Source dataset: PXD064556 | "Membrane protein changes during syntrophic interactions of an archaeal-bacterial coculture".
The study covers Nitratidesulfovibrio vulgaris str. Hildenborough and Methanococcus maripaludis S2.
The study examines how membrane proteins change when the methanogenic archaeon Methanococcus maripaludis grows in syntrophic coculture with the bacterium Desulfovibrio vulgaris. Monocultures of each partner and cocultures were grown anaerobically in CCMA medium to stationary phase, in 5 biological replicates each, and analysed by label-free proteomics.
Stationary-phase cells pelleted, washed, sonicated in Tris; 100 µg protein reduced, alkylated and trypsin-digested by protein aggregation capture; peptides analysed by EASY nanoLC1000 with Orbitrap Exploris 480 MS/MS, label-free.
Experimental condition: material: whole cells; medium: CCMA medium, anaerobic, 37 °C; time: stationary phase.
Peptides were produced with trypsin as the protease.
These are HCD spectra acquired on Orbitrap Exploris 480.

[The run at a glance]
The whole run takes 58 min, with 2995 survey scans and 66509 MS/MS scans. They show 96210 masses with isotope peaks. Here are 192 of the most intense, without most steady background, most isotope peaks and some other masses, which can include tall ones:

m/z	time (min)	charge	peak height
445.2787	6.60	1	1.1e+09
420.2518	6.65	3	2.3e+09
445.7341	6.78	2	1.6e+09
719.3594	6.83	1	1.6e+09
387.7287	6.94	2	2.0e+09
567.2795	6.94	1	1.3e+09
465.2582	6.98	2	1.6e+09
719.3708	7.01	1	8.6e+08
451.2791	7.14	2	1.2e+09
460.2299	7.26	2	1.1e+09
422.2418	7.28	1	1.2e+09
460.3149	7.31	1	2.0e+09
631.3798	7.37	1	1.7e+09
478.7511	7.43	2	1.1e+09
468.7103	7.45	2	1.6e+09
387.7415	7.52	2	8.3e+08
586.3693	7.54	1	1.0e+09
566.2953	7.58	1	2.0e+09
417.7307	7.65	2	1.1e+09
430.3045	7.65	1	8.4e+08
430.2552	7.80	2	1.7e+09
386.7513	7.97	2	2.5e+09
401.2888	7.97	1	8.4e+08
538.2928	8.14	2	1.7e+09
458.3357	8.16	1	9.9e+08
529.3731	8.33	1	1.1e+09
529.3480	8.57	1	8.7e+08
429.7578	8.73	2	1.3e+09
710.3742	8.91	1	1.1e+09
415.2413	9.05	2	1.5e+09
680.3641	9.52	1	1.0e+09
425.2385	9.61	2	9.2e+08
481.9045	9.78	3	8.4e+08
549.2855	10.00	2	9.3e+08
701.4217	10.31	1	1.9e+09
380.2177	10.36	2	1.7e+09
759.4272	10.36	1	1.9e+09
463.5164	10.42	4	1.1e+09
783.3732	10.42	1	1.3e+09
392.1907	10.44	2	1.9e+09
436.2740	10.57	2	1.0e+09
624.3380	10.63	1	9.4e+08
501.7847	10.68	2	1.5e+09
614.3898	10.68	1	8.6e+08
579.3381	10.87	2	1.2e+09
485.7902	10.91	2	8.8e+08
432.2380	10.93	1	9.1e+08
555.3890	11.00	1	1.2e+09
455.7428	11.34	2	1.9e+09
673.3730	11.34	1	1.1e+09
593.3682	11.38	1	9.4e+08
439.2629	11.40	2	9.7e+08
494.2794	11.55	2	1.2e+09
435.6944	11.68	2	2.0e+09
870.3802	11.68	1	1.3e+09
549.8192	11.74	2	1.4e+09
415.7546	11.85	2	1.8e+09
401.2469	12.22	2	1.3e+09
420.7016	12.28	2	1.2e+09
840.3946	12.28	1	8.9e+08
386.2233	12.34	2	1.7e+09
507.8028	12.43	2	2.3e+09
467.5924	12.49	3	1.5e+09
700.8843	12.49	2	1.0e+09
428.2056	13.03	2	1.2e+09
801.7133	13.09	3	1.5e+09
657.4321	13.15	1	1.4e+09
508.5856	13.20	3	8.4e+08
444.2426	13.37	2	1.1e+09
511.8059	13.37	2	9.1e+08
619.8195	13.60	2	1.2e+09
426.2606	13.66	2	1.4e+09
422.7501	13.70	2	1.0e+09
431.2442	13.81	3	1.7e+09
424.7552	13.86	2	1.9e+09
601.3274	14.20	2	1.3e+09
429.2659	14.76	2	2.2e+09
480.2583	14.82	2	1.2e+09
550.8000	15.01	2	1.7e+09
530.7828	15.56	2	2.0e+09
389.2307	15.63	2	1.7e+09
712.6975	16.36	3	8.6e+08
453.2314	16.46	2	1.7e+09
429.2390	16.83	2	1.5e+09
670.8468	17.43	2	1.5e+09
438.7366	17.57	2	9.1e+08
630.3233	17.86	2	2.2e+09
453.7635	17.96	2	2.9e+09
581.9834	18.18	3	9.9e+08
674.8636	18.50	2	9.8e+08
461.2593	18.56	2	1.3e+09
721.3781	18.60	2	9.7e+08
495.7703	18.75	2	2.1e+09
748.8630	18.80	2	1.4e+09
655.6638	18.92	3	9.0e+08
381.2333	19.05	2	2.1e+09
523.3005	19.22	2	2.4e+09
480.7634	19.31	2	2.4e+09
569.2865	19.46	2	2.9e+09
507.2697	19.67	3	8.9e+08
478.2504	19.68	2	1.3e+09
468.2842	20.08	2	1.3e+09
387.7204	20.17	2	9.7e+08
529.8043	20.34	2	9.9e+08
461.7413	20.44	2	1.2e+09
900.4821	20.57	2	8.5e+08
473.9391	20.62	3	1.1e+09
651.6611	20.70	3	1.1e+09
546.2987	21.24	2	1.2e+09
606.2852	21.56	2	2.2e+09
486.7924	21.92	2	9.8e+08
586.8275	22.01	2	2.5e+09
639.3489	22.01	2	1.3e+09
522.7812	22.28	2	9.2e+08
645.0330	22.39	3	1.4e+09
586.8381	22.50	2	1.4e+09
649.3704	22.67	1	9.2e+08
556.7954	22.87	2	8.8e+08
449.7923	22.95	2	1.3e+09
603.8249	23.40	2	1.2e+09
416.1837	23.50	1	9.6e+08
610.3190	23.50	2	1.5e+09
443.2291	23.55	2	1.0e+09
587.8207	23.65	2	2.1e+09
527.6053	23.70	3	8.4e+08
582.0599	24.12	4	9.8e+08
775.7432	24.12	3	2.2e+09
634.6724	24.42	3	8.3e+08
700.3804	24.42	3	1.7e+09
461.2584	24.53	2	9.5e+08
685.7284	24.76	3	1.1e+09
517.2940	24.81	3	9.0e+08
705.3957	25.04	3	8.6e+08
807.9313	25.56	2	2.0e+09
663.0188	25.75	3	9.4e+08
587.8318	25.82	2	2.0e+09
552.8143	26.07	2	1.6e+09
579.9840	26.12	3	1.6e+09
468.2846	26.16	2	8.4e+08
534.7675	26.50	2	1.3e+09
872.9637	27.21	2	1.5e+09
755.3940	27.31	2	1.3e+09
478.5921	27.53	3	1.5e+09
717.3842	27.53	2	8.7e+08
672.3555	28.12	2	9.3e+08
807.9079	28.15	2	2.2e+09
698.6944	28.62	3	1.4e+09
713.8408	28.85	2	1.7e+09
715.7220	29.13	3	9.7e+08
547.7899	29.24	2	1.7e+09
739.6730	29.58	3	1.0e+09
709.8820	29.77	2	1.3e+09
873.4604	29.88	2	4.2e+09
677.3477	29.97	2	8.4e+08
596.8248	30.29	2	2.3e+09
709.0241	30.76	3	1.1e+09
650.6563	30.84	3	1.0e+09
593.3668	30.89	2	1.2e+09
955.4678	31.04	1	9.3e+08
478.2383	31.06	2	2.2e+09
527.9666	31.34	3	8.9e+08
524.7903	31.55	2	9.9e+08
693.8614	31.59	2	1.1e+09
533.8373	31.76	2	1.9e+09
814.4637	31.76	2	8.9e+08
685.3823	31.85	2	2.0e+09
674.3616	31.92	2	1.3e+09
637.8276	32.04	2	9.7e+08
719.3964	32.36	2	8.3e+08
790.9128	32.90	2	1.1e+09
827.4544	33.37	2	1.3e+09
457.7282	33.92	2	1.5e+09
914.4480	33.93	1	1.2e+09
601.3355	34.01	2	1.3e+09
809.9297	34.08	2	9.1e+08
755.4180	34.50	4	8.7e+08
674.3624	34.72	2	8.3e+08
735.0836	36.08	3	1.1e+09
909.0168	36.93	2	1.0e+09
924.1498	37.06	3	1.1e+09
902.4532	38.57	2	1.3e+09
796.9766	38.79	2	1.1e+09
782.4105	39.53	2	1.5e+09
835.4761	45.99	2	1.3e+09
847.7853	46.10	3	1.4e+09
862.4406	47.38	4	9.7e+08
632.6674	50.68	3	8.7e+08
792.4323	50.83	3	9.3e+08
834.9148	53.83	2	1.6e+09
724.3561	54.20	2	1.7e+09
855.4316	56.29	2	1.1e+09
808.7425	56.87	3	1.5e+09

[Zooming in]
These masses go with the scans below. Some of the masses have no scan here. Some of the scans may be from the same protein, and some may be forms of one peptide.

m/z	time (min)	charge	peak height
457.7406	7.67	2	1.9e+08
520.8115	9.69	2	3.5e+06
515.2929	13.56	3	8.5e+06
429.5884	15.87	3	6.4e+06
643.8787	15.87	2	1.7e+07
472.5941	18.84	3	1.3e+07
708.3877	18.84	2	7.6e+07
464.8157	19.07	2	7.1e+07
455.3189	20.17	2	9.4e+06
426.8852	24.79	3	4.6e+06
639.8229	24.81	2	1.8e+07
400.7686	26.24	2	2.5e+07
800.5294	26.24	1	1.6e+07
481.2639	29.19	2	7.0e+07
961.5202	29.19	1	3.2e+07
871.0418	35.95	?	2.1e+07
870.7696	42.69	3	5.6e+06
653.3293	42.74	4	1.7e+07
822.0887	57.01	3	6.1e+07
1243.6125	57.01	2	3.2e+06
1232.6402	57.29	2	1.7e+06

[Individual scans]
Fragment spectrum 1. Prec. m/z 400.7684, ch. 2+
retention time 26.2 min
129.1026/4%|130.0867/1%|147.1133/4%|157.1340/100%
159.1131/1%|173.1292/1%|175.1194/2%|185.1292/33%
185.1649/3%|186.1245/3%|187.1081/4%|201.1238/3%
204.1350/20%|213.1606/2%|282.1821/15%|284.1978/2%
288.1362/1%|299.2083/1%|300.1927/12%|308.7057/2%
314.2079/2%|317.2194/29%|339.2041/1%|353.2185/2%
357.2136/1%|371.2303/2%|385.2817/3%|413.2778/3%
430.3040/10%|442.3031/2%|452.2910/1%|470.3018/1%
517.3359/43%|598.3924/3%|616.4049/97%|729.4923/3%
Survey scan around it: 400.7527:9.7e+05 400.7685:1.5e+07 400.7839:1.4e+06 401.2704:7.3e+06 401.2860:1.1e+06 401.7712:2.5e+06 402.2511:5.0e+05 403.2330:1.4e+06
Plausible peptides:
1. AIVSILGK - confident
From: PBS lyase HEAT domain protein repeat-containing protein (DVU_2077, Q72AC0, Nitratidesulfovibrio vulgaris)
Ion assignments:
y1-H2O	129.10
y1-NH3	130.09
y1	147.11
a2	157.13
internal SI-CO	173.13
b2	185.13
internal IV-CO	185.16
y2-H2O	186.12
y2-NH3	187.11
internal SI	201.12
y2	204.14
internal IV	213.16
b3	284.20
y3-H2O	299.21
y3-NH3	300.19
y6++	308.71
internal SIL	314.21
y3	317.22
b4-H2O	353.22
b4	371.23
y4-NH3	413.28
y4	430.30
y5	517.34
y6-H2O	598.39
y6	616.40
y7	729.49

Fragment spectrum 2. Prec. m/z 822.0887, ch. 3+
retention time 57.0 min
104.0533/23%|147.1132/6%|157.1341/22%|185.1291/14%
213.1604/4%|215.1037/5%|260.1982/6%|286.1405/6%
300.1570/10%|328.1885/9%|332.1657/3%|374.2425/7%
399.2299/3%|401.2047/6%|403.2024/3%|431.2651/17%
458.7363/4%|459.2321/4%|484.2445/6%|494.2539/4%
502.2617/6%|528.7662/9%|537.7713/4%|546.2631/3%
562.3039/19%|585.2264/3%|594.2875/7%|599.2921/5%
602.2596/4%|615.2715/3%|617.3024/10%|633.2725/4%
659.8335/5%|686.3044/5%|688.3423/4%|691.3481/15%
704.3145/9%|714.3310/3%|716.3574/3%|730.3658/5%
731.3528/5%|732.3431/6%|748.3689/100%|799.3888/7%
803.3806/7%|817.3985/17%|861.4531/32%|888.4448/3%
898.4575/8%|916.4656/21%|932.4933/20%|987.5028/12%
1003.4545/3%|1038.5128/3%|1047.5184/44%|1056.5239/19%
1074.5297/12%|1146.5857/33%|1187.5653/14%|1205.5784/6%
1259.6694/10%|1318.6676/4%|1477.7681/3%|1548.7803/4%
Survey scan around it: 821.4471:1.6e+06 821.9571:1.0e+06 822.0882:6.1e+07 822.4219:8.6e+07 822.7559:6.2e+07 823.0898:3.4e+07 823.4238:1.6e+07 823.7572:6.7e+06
Plausible peptides:
1. ALDTTSDLVASMIVDALGEMGNLK - confident
From: PBS lyase HEAT domain protein repeat-containing protein (DVU_2077, Q72AC0, Nitratidesulfovibrio vulgaris)
Ion assignments:
immonium M	104.05
y1	147.11
a2	157.13
b2	185.13
internal LV	213.16
internal VD	215.10
y2	260.20
internal VDA	286.14
b3	300.16
internal DLV	328.19
internal SMI	332.17
y3	374.24
b4	401.20
internal ASMI	403.20
y4	431.27
internal MIVD	459.23
b5-H2O	484.24
y5	562.30
b7-H2O	686.30
y6	691.35
b7	704.31
y7	748.37
b8-H2O	799.39
b8	817.40
y8	861.45
b9-H2O	898.46
b9	916.47
y9	932.49
b10	987.50
y10	1047.52
b11-H2O	1056.52
b11	1074.53
y11	1146.59
b12-H2O	1187.57
b12	1205.58
y12	1259.67
b13	1318.67
y15	1548.78

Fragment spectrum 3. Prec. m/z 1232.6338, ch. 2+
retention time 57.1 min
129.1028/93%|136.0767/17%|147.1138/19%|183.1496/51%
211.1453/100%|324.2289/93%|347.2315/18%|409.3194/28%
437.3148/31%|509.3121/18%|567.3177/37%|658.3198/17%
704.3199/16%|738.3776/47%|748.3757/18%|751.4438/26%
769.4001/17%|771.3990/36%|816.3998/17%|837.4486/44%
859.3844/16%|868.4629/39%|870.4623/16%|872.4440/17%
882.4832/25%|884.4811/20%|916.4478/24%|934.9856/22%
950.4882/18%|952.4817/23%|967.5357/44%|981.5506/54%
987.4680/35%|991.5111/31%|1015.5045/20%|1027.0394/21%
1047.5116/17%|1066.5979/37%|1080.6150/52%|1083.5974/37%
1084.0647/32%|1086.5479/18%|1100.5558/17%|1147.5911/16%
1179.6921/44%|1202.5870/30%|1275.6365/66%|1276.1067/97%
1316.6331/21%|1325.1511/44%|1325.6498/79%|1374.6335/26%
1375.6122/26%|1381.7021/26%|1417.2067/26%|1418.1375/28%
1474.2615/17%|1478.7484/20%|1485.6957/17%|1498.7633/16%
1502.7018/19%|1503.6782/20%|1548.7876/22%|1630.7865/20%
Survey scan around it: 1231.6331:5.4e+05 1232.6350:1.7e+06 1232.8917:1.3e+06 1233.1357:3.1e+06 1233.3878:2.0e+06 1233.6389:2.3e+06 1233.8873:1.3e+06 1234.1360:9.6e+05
Same neutral mass as scan 2, at another charge and at about the same time. Recurring here: scan 2's b7, b9, y1, y7, y10 and y15.
Plausible peptides:
1. ALDTTSDLVASMIVDALGEMGNLK - tentative
2. DEPQRPAREARDVATATQPAER - doubtful
More than one sequence is compatible with the scan.
From: PBS lyase HEAT domain protein repeat-containing protein (DVU_2077, Q72AC0, Nitratidesulfovibrio vulgaris), if the peptide is right
Ion assignments (first sequence):
y1-H2O	129.10
y1	147.11
b7	704.32
y7	748.38
y17-NH3++	872.44
b9	916.45
y10	1047.51
y15	1548.79
y16-NH3	1630.79

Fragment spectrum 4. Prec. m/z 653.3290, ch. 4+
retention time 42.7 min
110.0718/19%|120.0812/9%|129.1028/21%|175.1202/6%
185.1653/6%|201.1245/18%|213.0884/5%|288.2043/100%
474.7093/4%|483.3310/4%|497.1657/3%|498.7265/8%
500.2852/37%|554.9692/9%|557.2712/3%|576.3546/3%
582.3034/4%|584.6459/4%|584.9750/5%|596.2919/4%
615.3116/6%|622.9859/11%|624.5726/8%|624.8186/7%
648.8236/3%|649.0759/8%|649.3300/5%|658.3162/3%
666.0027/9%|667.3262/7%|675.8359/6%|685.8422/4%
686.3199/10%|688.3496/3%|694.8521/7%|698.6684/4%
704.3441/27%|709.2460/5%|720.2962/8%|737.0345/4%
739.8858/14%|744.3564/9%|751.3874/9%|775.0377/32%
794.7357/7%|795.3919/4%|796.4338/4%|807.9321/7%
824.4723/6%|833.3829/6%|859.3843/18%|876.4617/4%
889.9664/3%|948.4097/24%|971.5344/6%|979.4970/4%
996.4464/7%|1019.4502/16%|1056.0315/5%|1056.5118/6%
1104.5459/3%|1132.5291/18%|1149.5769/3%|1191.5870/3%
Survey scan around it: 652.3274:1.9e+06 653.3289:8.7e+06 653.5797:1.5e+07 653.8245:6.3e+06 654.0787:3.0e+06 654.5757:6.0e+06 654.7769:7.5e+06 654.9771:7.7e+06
Plausible peptides:
1. DIGRDEFDALKQLLHDEDPDIR - confident
From: PBS lyase HEAT domain protein repeat-containing protein (DVU_2077, Q72AC0, Nitratidesulfovibrio vulgaris)
Ion assignments:
immonium H	110.07
immonium F	120.08
y1	175.12
a2	201.12
internal DP	213.09
y2	288.20
b8++	474.71
internal LKQL	483.33
internal HDED	497.17
y8++	498.73
y4	500.29
y14+++	554.97
b5	557.27
b15+++	584.65
b15+++ isotope	584.98
y5	615.31
b16+++	622.99
y21++++	624.57
y21++++ isotope	624.82
precursor-H2O++++	648.82
precursor-NH3++++	649.08
precursor-NH3++++ isotope	649.33
a6	658.32
b17+++	666.00
y11-NH3++	667.33
y11++	675.84
b12-H2O++	685.84
b6	686.32
b12++	694.85
b18+++	704.34
y12++	739.89
y6	744.36
b13++	751.39
b20+++	775.04
y20+++	794.74
y13++	796.43
b14++	807.93
b7	833.38
y7	859.38
b15++	876.46
b8	948.41
y8	996.45
b9	1019.45
b19++	1104.55
b10	1132.53
y20++	1191.59

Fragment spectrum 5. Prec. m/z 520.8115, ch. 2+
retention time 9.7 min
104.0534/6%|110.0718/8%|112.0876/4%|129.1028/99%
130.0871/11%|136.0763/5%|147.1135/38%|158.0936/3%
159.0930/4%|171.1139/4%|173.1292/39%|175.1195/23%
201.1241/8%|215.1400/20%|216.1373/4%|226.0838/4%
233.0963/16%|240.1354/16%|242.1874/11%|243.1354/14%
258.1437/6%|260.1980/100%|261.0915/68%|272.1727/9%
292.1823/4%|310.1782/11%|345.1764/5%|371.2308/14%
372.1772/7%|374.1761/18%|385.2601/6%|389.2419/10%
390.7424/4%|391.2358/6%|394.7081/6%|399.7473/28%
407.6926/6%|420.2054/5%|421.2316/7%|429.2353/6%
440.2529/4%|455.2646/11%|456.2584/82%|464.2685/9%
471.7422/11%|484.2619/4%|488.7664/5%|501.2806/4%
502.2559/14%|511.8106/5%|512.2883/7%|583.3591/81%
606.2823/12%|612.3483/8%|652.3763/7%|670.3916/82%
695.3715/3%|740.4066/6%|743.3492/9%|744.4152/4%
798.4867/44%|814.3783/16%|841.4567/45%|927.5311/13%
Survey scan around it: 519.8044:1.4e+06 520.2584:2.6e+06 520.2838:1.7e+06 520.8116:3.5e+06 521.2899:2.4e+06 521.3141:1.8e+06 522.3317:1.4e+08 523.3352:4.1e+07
Plausible peptides:
1. IEKSPTPLR - confident
From: PBS lyase HEAT domain protein repeat-containing protein (DVU_2077, Q72AC0, Nitratidesulfovibrio vulgaris)
Ion assignments:
immonium R-NH3	112.09
y1-NH3	158.09
y1	175.12
a2	215.14
b2	243.14
y5++	292.18
internal EKS	345.18
b3	371.23
y3	385.26
y7-H2O++	390.74
y7-NH3++	391.24
y7++	399.75
b4-H2O	440.25
y8-H2O++	455.26
y8++	464.27
precursor-H2O++	511.81
y5	583.36
y6-H2O	652.38
y6	670.39
y7	798.49
y8	927.53

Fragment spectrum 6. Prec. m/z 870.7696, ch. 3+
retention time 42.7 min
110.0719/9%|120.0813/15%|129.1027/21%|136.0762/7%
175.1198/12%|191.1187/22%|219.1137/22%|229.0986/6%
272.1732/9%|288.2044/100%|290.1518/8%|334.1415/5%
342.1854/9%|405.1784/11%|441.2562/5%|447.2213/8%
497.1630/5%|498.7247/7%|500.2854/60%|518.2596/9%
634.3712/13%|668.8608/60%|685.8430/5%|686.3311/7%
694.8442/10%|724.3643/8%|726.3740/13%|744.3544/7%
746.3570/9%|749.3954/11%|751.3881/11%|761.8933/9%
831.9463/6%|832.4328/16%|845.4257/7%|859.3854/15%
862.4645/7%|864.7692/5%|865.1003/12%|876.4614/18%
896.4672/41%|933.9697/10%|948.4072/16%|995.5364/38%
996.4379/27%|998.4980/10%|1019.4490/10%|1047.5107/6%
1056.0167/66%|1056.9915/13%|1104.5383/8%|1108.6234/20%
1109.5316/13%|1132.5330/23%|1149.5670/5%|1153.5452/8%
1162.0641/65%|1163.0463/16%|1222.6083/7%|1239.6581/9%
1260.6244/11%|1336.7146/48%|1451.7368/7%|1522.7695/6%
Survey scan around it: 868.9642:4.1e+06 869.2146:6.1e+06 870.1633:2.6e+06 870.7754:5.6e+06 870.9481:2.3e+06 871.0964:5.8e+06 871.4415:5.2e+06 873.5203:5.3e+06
The same neutral mass as scan 4, at another charge and at about the same time. Shared peaks include scan 4's b19++, y1, y2, y4, y6, y7, y8 and y8++.
Plausible peptides:
1. DIGRDEFDALKQLLHDEDPDIR - confident
From: PBS lyase HEAT domain protein repeat-containing protein (DVU_2077, Q72AC0, Nitratidesulfovibrio vulgaris)
Ion assignments:
immonium H	110.07
immonium F	120.08
y1	175.12
y2	288.20
internal FDA	334.14
internal HDED	497.16
y8++	498.72
y4	500.29
b12-H2O++	685.84
b12-NH3++	686.33
b12++	694.84
y6	744.35
b13++	751.39
y14++	831.95
y7	859.39
precursor-H2O+++	864.77
precursor-NH3+++	865.10
b15++	876.46
b16++	933.97
b8	948.41
y8	996.44
b17++	998.50
b9	1019.45
b18-NH3++	1047.51
b18++	1056.02
b19++	1104.54
y9	1109.53
b10	1132.53
b20-NH3++	1153.55
b20++	1162.06
y10	1222.61
b11	1260.62

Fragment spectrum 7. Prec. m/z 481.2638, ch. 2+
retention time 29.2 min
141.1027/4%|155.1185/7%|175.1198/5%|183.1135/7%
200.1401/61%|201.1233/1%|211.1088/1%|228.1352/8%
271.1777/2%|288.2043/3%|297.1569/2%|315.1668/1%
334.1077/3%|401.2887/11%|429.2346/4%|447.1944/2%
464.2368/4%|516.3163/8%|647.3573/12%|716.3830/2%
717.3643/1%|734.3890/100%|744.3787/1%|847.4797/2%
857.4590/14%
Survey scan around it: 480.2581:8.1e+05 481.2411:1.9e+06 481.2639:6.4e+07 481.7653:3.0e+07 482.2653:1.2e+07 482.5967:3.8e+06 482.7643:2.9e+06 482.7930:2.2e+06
Plausible peptides:
1. NISMDILR - confident
From: PBS lyase HEAT domain protein repeat-containing protein (DVU_2077, Q72AC0, Nitratidesulfovibrio vulgaris)
Ion assignments:
y1	175.12
internal IS-H2O	183.11
a2	200.14
internal IS	201.12
b2-NH3	211.11
b2	228.14
y2-NH3	271.18
y2	288.20
b3-H2O	297.16
b3	315.17
internal SMD	334.11
y3	401.29
internal ISMD	447.19
y4	516.32
y5	647.36
y6-H2O	716.38
y6-NH3	717.36
y6	734.39
y7	847.48

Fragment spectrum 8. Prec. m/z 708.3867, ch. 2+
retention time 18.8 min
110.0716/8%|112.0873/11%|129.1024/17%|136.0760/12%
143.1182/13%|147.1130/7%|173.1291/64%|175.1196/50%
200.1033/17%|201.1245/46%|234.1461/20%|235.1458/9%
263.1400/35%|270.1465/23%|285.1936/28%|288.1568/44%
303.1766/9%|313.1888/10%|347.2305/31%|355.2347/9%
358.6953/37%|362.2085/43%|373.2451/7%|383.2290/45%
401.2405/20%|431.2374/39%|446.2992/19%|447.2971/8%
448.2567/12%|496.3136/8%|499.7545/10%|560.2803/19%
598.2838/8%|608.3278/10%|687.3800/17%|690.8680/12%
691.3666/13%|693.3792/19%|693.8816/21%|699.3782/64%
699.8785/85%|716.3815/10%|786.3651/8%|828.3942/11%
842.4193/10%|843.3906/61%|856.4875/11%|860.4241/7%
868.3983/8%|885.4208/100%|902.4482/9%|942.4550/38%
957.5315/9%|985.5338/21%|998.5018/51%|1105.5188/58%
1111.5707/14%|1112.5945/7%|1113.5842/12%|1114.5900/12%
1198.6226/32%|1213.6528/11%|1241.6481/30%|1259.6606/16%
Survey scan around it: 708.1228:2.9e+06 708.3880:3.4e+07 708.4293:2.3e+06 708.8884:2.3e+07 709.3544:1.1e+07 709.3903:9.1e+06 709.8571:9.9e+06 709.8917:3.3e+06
Plausible peptides:
1. SLSLLGEREQQR - confident
From: PBS lyase HEAT domain protein repeat-containing protein (DVU_2077, Q72AC0, Nitratidesulfovibrio vulgaris)
Ion assignments:
immonium R-NH3	112.09
a2	173.13
y1	175.12
b2	201.12
b3-H2O	270.15
b3	288.16
y2	303.18
a4	373.25
b4-H2O	383.23
b4	401.24
y3	431.24
b5-H2O	496.31
y8-NH3++	499.75
y4	560.28
y10++	608.33
precursor-H2O++	699.38
precursor-NH3++	699.88
y5	716.38
y6-NH3	828.39
b8	856.49
y7-NH3	885.42
y7	902.45
b9	985.53
y8-NH3	998.50
b10	1113.58
b10 isotope	1114.59
y10-NH3	1198.62
a11	1213.65
b11	1241.65
Probably mixed in: AAGIYVGSTSGYSGK (2+), giving y1 147.11, b3 200.10, b4 313.19, y6 598.28, y8 786.37, y9 843.39, y10 942.46, y11 1105.52

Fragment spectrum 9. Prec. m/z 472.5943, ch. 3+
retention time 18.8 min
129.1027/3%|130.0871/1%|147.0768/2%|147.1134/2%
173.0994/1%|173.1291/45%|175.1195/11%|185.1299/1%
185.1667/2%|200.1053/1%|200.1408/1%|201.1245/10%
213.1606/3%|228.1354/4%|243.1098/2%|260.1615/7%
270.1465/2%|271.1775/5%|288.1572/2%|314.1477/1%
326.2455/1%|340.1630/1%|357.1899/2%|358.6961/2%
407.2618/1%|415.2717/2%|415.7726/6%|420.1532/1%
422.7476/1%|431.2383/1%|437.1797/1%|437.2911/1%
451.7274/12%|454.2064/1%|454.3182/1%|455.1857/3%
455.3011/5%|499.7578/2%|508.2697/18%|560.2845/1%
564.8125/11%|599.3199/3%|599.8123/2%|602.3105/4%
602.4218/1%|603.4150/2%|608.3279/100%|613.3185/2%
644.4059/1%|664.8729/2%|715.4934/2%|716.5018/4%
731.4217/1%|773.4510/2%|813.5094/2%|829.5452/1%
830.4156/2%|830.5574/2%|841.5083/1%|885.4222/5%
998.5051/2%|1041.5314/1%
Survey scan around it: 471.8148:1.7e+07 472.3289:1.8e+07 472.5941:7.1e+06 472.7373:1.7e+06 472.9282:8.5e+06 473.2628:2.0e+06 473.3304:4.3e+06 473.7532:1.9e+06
The same neutral mass as scan 8, at another charge and at about the same time. Recurring here: that scan's b2, b3, y1, y3, y4 and y10++.
Plausible peptides:
1. SLSLLGEREQQR - confident
From: PBS lyase HEAT domain protein repeat-containing protein (DVU_2077, Q72AC0, Nitratidesulfovibrio vulgaris)
Ion assignments:
a2	173.13
y1	175.12
b2	201.12
a3	260.16
b3-H2O	270.15
b3	288.16
y5++	358.70
y3	431.24
y7++	451.73
y8-NH3++	499.76
y8++	508.27
y4	560.28
y9++	564.81
y10-H2O++	599.32
y10-NH3++	599.81
y10++	608.33
y11++	664.87
y7-NH3	885.42
y8-NH3	998.51

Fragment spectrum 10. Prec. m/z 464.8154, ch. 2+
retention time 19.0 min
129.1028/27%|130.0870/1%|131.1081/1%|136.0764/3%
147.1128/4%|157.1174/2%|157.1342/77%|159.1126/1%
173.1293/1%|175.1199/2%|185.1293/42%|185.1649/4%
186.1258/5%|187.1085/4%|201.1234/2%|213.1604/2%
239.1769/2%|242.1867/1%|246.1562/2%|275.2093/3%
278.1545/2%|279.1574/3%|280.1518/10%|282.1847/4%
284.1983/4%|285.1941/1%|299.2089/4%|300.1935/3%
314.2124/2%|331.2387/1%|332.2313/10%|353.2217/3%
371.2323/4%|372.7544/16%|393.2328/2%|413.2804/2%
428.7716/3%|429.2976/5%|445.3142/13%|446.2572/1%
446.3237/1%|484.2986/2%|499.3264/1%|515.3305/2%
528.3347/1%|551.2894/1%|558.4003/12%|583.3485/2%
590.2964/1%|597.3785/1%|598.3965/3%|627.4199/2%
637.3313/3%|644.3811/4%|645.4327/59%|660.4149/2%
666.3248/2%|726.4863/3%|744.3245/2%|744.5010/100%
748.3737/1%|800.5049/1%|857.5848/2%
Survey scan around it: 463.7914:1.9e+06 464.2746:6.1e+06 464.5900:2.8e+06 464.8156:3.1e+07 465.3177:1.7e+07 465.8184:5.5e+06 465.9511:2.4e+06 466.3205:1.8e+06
Against scan 1, the neutral mass is about 128.09 Da heavier. Shared peaks include scan 1's b2, b3, b4 and y1. Moved by the same mass: that scan's y2 to 332.23 (y3 here), y3 to 445.31 (y4 here), y4 to 558.40 (y5 here), y5 to 645.43 (y6 here), y6 to 744.50 (y7 here).
Plausible peptides:
1. AIVSILGKK - confident
From: PBS lyase HEAT domain protein repeat-containing protein (DVU_2077, Q72AC0, Nitratidesulfovibrio vulgaris)
Ion assignments:
y1-H2O	129.10
y1-NH3	130.09
y1	147.11
a2	157.13
internal VS-CO	159.11
internal SI-CO	173.13
b2	185.13
internal IV-CO	185.16
internal GK	186.13
internal VS	187.11
internal SI	201.12
internal IV	213.16
y2	275.21
internal IVS-H2O	282.18
b3	284.20
internal LGK	299.21
internal IVS	300.19
y6-H2O++	314.21
y3	332.23
b4-H2O	353.22
b4	371.23
y7++	372.75
internal IVSI	413.28
y8++	429.30
y4	445.31
y5	558.40
y6-H2O	627.42
y6	645.43
y7-H2O	726.49
y7	744.50
y8	857.58

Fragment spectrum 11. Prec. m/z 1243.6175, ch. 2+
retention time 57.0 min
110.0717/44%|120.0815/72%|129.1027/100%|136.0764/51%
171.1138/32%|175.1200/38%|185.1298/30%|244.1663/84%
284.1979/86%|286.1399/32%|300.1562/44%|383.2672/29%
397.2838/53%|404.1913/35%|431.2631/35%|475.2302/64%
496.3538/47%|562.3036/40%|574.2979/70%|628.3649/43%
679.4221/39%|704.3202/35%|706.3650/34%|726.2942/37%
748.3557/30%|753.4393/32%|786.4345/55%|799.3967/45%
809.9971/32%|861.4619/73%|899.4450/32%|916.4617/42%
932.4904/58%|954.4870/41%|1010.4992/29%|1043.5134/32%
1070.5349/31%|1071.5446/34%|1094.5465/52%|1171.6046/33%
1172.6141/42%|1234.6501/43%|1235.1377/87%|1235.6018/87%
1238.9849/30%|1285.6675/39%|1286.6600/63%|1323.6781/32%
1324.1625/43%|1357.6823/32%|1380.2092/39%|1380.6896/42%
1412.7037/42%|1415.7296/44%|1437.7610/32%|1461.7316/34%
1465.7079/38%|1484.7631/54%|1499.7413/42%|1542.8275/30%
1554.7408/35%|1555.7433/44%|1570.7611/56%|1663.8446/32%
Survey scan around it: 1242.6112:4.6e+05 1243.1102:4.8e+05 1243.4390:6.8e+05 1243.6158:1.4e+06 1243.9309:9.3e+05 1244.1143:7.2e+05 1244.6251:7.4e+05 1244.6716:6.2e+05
Against scan 2, the neutral mass is about 21.98 Da heavier. Shared peaks include that scan's b3, b7, b9, y4, y5, y7, y8 and y9. Moved by the same mass: that scan's y15 to 1570.76.
Plausible peptides:
1. ALDTTSDLVASMIVDALGEMGNLK with a sodium ion in place of a proton (+21.982 Da); the site is not settled - fairly confident
From: PBS lyase HEAT domain protein repeat-containing protein (DVU_2077, Q72AC0, Nitratidesulfovibrio vulgaris)
Ion assignments:
y1-H2O	129.10
b2	185.13
internal LVA	284.20
b3	300.16
y4	431.26
y5	562.30
b7	704.32
y7	748.36
b8-H2O	799.40
y8	861.46
b9	916.46
y9	932.49
y20++	1043.51
y13	1412.70
y14	1499.74
b15	1554.74
b15 isotope	1555.74
y15	1570.76

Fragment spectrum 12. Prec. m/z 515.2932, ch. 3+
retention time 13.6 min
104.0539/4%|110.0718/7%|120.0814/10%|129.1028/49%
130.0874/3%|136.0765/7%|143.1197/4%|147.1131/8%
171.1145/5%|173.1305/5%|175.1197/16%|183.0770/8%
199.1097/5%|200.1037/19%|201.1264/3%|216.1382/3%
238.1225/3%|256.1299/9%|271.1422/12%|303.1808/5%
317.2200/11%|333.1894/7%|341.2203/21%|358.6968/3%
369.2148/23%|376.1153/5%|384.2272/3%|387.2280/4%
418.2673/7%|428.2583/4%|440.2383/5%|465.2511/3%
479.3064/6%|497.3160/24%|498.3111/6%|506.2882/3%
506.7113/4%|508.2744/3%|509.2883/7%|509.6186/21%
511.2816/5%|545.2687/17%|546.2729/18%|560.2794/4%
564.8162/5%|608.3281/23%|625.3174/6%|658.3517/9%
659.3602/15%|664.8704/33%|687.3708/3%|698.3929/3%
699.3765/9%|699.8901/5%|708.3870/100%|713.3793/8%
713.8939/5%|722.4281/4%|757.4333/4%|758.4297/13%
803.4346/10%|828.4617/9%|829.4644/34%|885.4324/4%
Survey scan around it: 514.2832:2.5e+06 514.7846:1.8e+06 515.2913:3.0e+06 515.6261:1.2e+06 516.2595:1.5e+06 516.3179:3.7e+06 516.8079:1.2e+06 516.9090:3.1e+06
Compared with scan 9, the neutral mass is about 128.10 Da heavier. Recurring here: that scan's y1, y4, y5++, y8++, y9++, y10++ and y11++.
Plausible peptides:
1. KSLSLLGEREQQR - confident
From: PBS lyase HEAT domain protein repeat-containing protein (DVU_2077, Q72AC0, Nitratidesulfovibrio vulgaris)
Ion assignments:
y1	175.12
b2-NH3	199.11
b2	216.14
y2	303.18
b7-H2O++	341.22
y5++	358.70
y8++	508.27
precursor-H2O+++	509.29
precursor-NH3+++	509.62
y4	560.28
y9++	564.82
y10++	608.33
y11++	664.87
y12-H2O++	699.38
y12++	708.39
y7-NH3	885.43

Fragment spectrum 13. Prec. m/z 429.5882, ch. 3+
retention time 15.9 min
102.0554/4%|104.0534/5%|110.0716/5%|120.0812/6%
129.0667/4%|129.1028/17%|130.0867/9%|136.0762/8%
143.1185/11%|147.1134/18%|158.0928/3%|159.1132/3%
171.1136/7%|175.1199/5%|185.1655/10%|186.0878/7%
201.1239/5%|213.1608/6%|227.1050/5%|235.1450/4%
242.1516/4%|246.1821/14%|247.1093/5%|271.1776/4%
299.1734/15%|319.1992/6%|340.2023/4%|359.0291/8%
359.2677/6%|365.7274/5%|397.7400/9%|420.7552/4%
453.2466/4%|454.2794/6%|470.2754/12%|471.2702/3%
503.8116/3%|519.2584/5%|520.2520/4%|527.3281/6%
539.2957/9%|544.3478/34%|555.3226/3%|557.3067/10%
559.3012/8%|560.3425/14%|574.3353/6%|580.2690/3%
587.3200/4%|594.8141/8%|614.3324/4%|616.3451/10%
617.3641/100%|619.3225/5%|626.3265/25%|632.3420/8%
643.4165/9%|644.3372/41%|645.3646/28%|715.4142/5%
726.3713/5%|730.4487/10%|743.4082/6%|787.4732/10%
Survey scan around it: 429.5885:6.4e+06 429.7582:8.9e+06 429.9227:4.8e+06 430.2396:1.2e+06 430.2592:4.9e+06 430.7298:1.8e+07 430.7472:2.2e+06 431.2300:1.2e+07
Plausible peptides:
1. IRAESSVNALVK - confident
From: PBS lyase HEAT domain protein repeat-containing protein (DVU_2077, Q72AC0, Nitratidesulfovibrio vulgaris)
Ion assignments:
immonium E	102.06
y1-H2O	129.10
y1-NH3	130.09
y1	147.11
y2	246.18
y3	359.27
y7++	365.73
b4-NH3	453.25
b4	470.28
b5-H2O	539.30
y5	544.35
b5	557.31
a6	616.35
b6-H2O	626.33
y6	643.42
b6	644.34
a7	715.41
y7	730.45
b7	743.41
Probably mixed in: AGIGGALTAK (2+), giving b2 129.07, b3 242.15, b4 299.17, y3 319.20, y6 560.34, y7 617.36, y9 787.47

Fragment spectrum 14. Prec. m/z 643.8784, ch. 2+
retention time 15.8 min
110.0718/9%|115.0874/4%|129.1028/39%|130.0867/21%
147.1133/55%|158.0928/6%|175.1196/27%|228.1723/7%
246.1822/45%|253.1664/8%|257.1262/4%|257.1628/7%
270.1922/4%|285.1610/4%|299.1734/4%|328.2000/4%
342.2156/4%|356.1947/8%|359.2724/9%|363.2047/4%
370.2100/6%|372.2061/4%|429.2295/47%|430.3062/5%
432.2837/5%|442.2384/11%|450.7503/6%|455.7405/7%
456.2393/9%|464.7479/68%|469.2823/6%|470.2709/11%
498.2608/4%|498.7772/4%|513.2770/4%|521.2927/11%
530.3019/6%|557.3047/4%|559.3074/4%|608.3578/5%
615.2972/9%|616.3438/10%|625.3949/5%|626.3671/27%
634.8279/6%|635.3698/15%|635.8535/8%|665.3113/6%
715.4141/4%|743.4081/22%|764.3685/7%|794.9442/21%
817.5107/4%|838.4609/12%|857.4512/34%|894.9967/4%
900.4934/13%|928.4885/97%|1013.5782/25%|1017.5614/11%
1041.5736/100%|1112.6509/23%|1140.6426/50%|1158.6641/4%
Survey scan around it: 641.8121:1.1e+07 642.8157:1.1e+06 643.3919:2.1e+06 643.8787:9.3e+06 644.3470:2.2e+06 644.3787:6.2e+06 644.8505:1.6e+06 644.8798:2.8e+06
The same neutral mass as scan 13, at another charge and at about the same time. Shared peaks include scan 13's b4, b5, b7, y1 and y2.
Plausible peptides:
1. IRAESSVNALVK - confident
From: PBS lyase HEAT domain protein repeat-containing protein (DVU_2077, Q72AC0, Nitratidesulfovibrio vulgaris)
Ion assignments:
y1-H2O	129.10
y1-NH3	130.09
y1	147.11
y2-H2O	228.17
y2	246.18
b2-NH3	253.17
b2	270.19
internal NAL	299.17
b7-H2O++	363.20
b7++	372.21
b8++	429.23
y4	430.31
b9-H2O++	455.74
b9-NH3++	456.24
b9++	464.75
b4	470.27
b10++	521.29
b5	557.30
precursor-NH3++	635.37
a7	715.41
b7	743.41
b8	857.45
a9	900.49
b9	928.49
a10	1013.58
y10	1017.56
b10	1041.57
a11	1112.65
b11	1140.64

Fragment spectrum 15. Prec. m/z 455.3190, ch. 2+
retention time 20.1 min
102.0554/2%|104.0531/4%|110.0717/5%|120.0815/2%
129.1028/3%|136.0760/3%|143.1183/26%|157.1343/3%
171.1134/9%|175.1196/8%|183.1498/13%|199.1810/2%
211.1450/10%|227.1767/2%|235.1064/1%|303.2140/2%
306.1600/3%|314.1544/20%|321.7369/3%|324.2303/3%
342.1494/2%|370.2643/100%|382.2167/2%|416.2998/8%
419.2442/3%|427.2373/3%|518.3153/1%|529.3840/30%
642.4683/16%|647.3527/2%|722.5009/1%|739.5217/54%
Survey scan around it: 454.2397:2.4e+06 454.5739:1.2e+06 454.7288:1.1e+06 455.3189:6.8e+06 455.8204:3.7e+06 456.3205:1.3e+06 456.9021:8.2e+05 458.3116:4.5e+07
Plausible peptides:
1. AVPLLLKR - confident
From: PBS lyase HEAT domain protein repeat-containing protein (DVU_2077, Q72AC0, Nitratidesulfovibrio vulgaris)
Ion assignments:
a2	143.12
b2	171.11
y1	175.12
internal PL-CO	183.15
internal LL-CO	199.18
internal PL	211.15
internal LL	227.18
y2	303.21
y5++	321.74
internal PLL	324.23
y6++	370.26
y3	416.30
y4	529.38
y5	642.47
y6-NH3	722.50
y6	739.52

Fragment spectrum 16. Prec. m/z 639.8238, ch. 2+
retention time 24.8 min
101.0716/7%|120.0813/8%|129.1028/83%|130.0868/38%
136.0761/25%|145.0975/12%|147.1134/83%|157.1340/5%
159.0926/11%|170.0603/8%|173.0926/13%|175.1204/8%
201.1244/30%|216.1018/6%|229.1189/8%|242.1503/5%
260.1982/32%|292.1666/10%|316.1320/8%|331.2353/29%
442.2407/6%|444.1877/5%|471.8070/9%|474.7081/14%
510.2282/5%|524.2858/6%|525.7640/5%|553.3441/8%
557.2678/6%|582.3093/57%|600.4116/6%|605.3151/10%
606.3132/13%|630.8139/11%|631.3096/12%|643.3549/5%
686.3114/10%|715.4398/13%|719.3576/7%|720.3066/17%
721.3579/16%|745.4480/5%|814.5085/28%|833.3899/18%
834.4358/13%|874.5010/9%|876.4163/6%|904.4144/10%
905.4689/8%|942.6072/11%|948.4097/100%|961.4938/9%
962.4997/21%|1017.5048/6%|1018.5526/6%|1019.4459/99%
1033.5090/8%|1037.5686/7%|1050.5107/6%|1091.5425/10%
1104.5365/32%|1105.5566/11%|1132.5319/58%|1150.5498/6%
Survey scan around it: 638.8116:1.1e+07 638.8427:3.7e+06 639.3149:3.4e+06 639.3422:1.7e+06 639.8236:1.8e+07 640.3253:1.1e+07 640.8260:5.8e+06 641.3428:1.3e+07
Compared with scan 4, the neutral mass is about 1331.65 Da lighter. Recurring here: scan 4's b5, b6, b7, b8, b8++, b9 and b10. Moved by the same mass, divided by the ion's charge: scan 4's y20++ to 525.76 (y9++ here).
Plausible peptides:
1. DIGRDEFDALK - confident
From: PBS lyase HEAT domain protein repeat-containing protein (DVU_2077, Q72AC0, Nitratidesulfovibrio vulgaris)
Ion assignments:
immonium F	120.08
y1-H2O	129.10
y1-NH3	130.09
y1	147.11
a2	201.12
b2	229.12
y2	260.20
y3	331.24
b4	442.24
b8++	474.71
b9++	510.23
y9++	525.76
b5	557.27
y10++	582.31
precursor-H2O++	630.81
precursor-NH3++	631.31
b6	686.31
b7	833.39
b8	948.41
b9	1019.45
a10	1104.54
b10	1132.53

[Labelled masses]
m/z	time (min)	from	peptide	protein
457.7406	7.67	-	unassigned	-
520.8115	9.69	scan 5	IEKSPTPLR	PBS lyase HEAT domain protein repeat-containing protein (Q72AC0)
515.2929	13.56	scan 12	KSLSLLGEREQQR	PBS lyase HEAT domain protein repeat-containing protein (Q72AC0)
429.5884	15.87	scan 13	IRAESSVNALVK	PBS lyase HEAT domain protein repeat-containing protein (Q72AC0)
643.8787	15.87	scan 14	IRAESSVNALVK	PBS lyase HEAT domain protein repeat-containing protein (Q72AC0)
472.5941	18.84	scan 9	SLSLLGEREQQR	PBS lyase HEAT domain protein repeat-containing protein (Q72AC0)
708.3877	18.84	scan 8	SLSLLGEREQQR	PBS lyase HEAT domain protein repeat-containing protein (Q72AC0)
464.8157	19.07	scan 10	AIVSILGKK	PBS lyase HEAT domain protein repeat-containing protein (Q72AC0)
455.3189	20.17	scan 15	AVPLLLKR	PBS lyase HEAT domain protein repeat-containing protein (Q72AC0)
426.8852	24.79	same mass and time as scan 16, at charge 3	DIGRDEFDALK	PBS lyase HEAT domain protein repeat-containing protein (Q72AC0)
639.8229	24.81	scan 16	DIGRDEFDALK	PBS lyase HEAT domain protein repeat-containing protein (Q72AC0)
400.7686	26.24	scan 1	AIVSILGK	PBS lyase HEAT domain protein repeat-containing protein (Q72AC0)
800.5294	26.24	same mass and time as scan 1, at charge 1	AIVSILGK	PBS lyase HEAT domain protein repeat-containing protein (Q72AC0)
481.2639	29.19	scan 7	NISMDILR	PBS lyase HEAT domain protein repeat-containing protein (Q72AC0)
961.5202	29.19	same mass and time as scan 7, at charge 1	NISMDILR	PBS lyase HEAT domain protein repeat-containing protein (Q72AC0)
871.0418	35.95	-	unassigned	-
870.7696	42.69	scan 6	DIGRDEFDALKQLLHDEDPDIR	PBS lyase HEAT domain protein repeat-containing protein (Q72AC0)
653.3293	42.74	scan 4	DIGRDEFDALKQLLHDEDPDIR	PBS lyase HEAT domain protein repeat-containing protein (Q72AC0)
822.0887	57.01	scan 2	ALDTTSDLVASMIVDALGEMGNLK	PBS lyase HEAT domain protein repeat-containing protein (Q72AC0)
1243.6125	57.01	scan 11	ALDTTSDLVASMIVDALGEMGNLK + a sodium ion in place of a proton (+21.982 Da) (site open)	PBS lyase HEAT domain protein repeat-containing protein (Q72AC0)
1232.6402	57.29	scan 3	ALDTTSDLVASMIVDALGEMGNLK (uncertain)	PBS lyase HEAT domain protein repeat-containing protein (Q72AC0), if the peptide is right

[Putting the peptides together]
- Scans 1, 2, 4, 5, 6, 7, 8, 9, 10, 11, 12, 13, 14, 15 and 16: 11 peptides of PBS lyase HEAT domain protein repeat-containing protein (DVU_2077, Q72AC0, Nitratidesulfovibrio vulgaris). These scans cover residues 82-111, 183-235 and 241-261 of its 642 residues. Scan 3 may belong here too.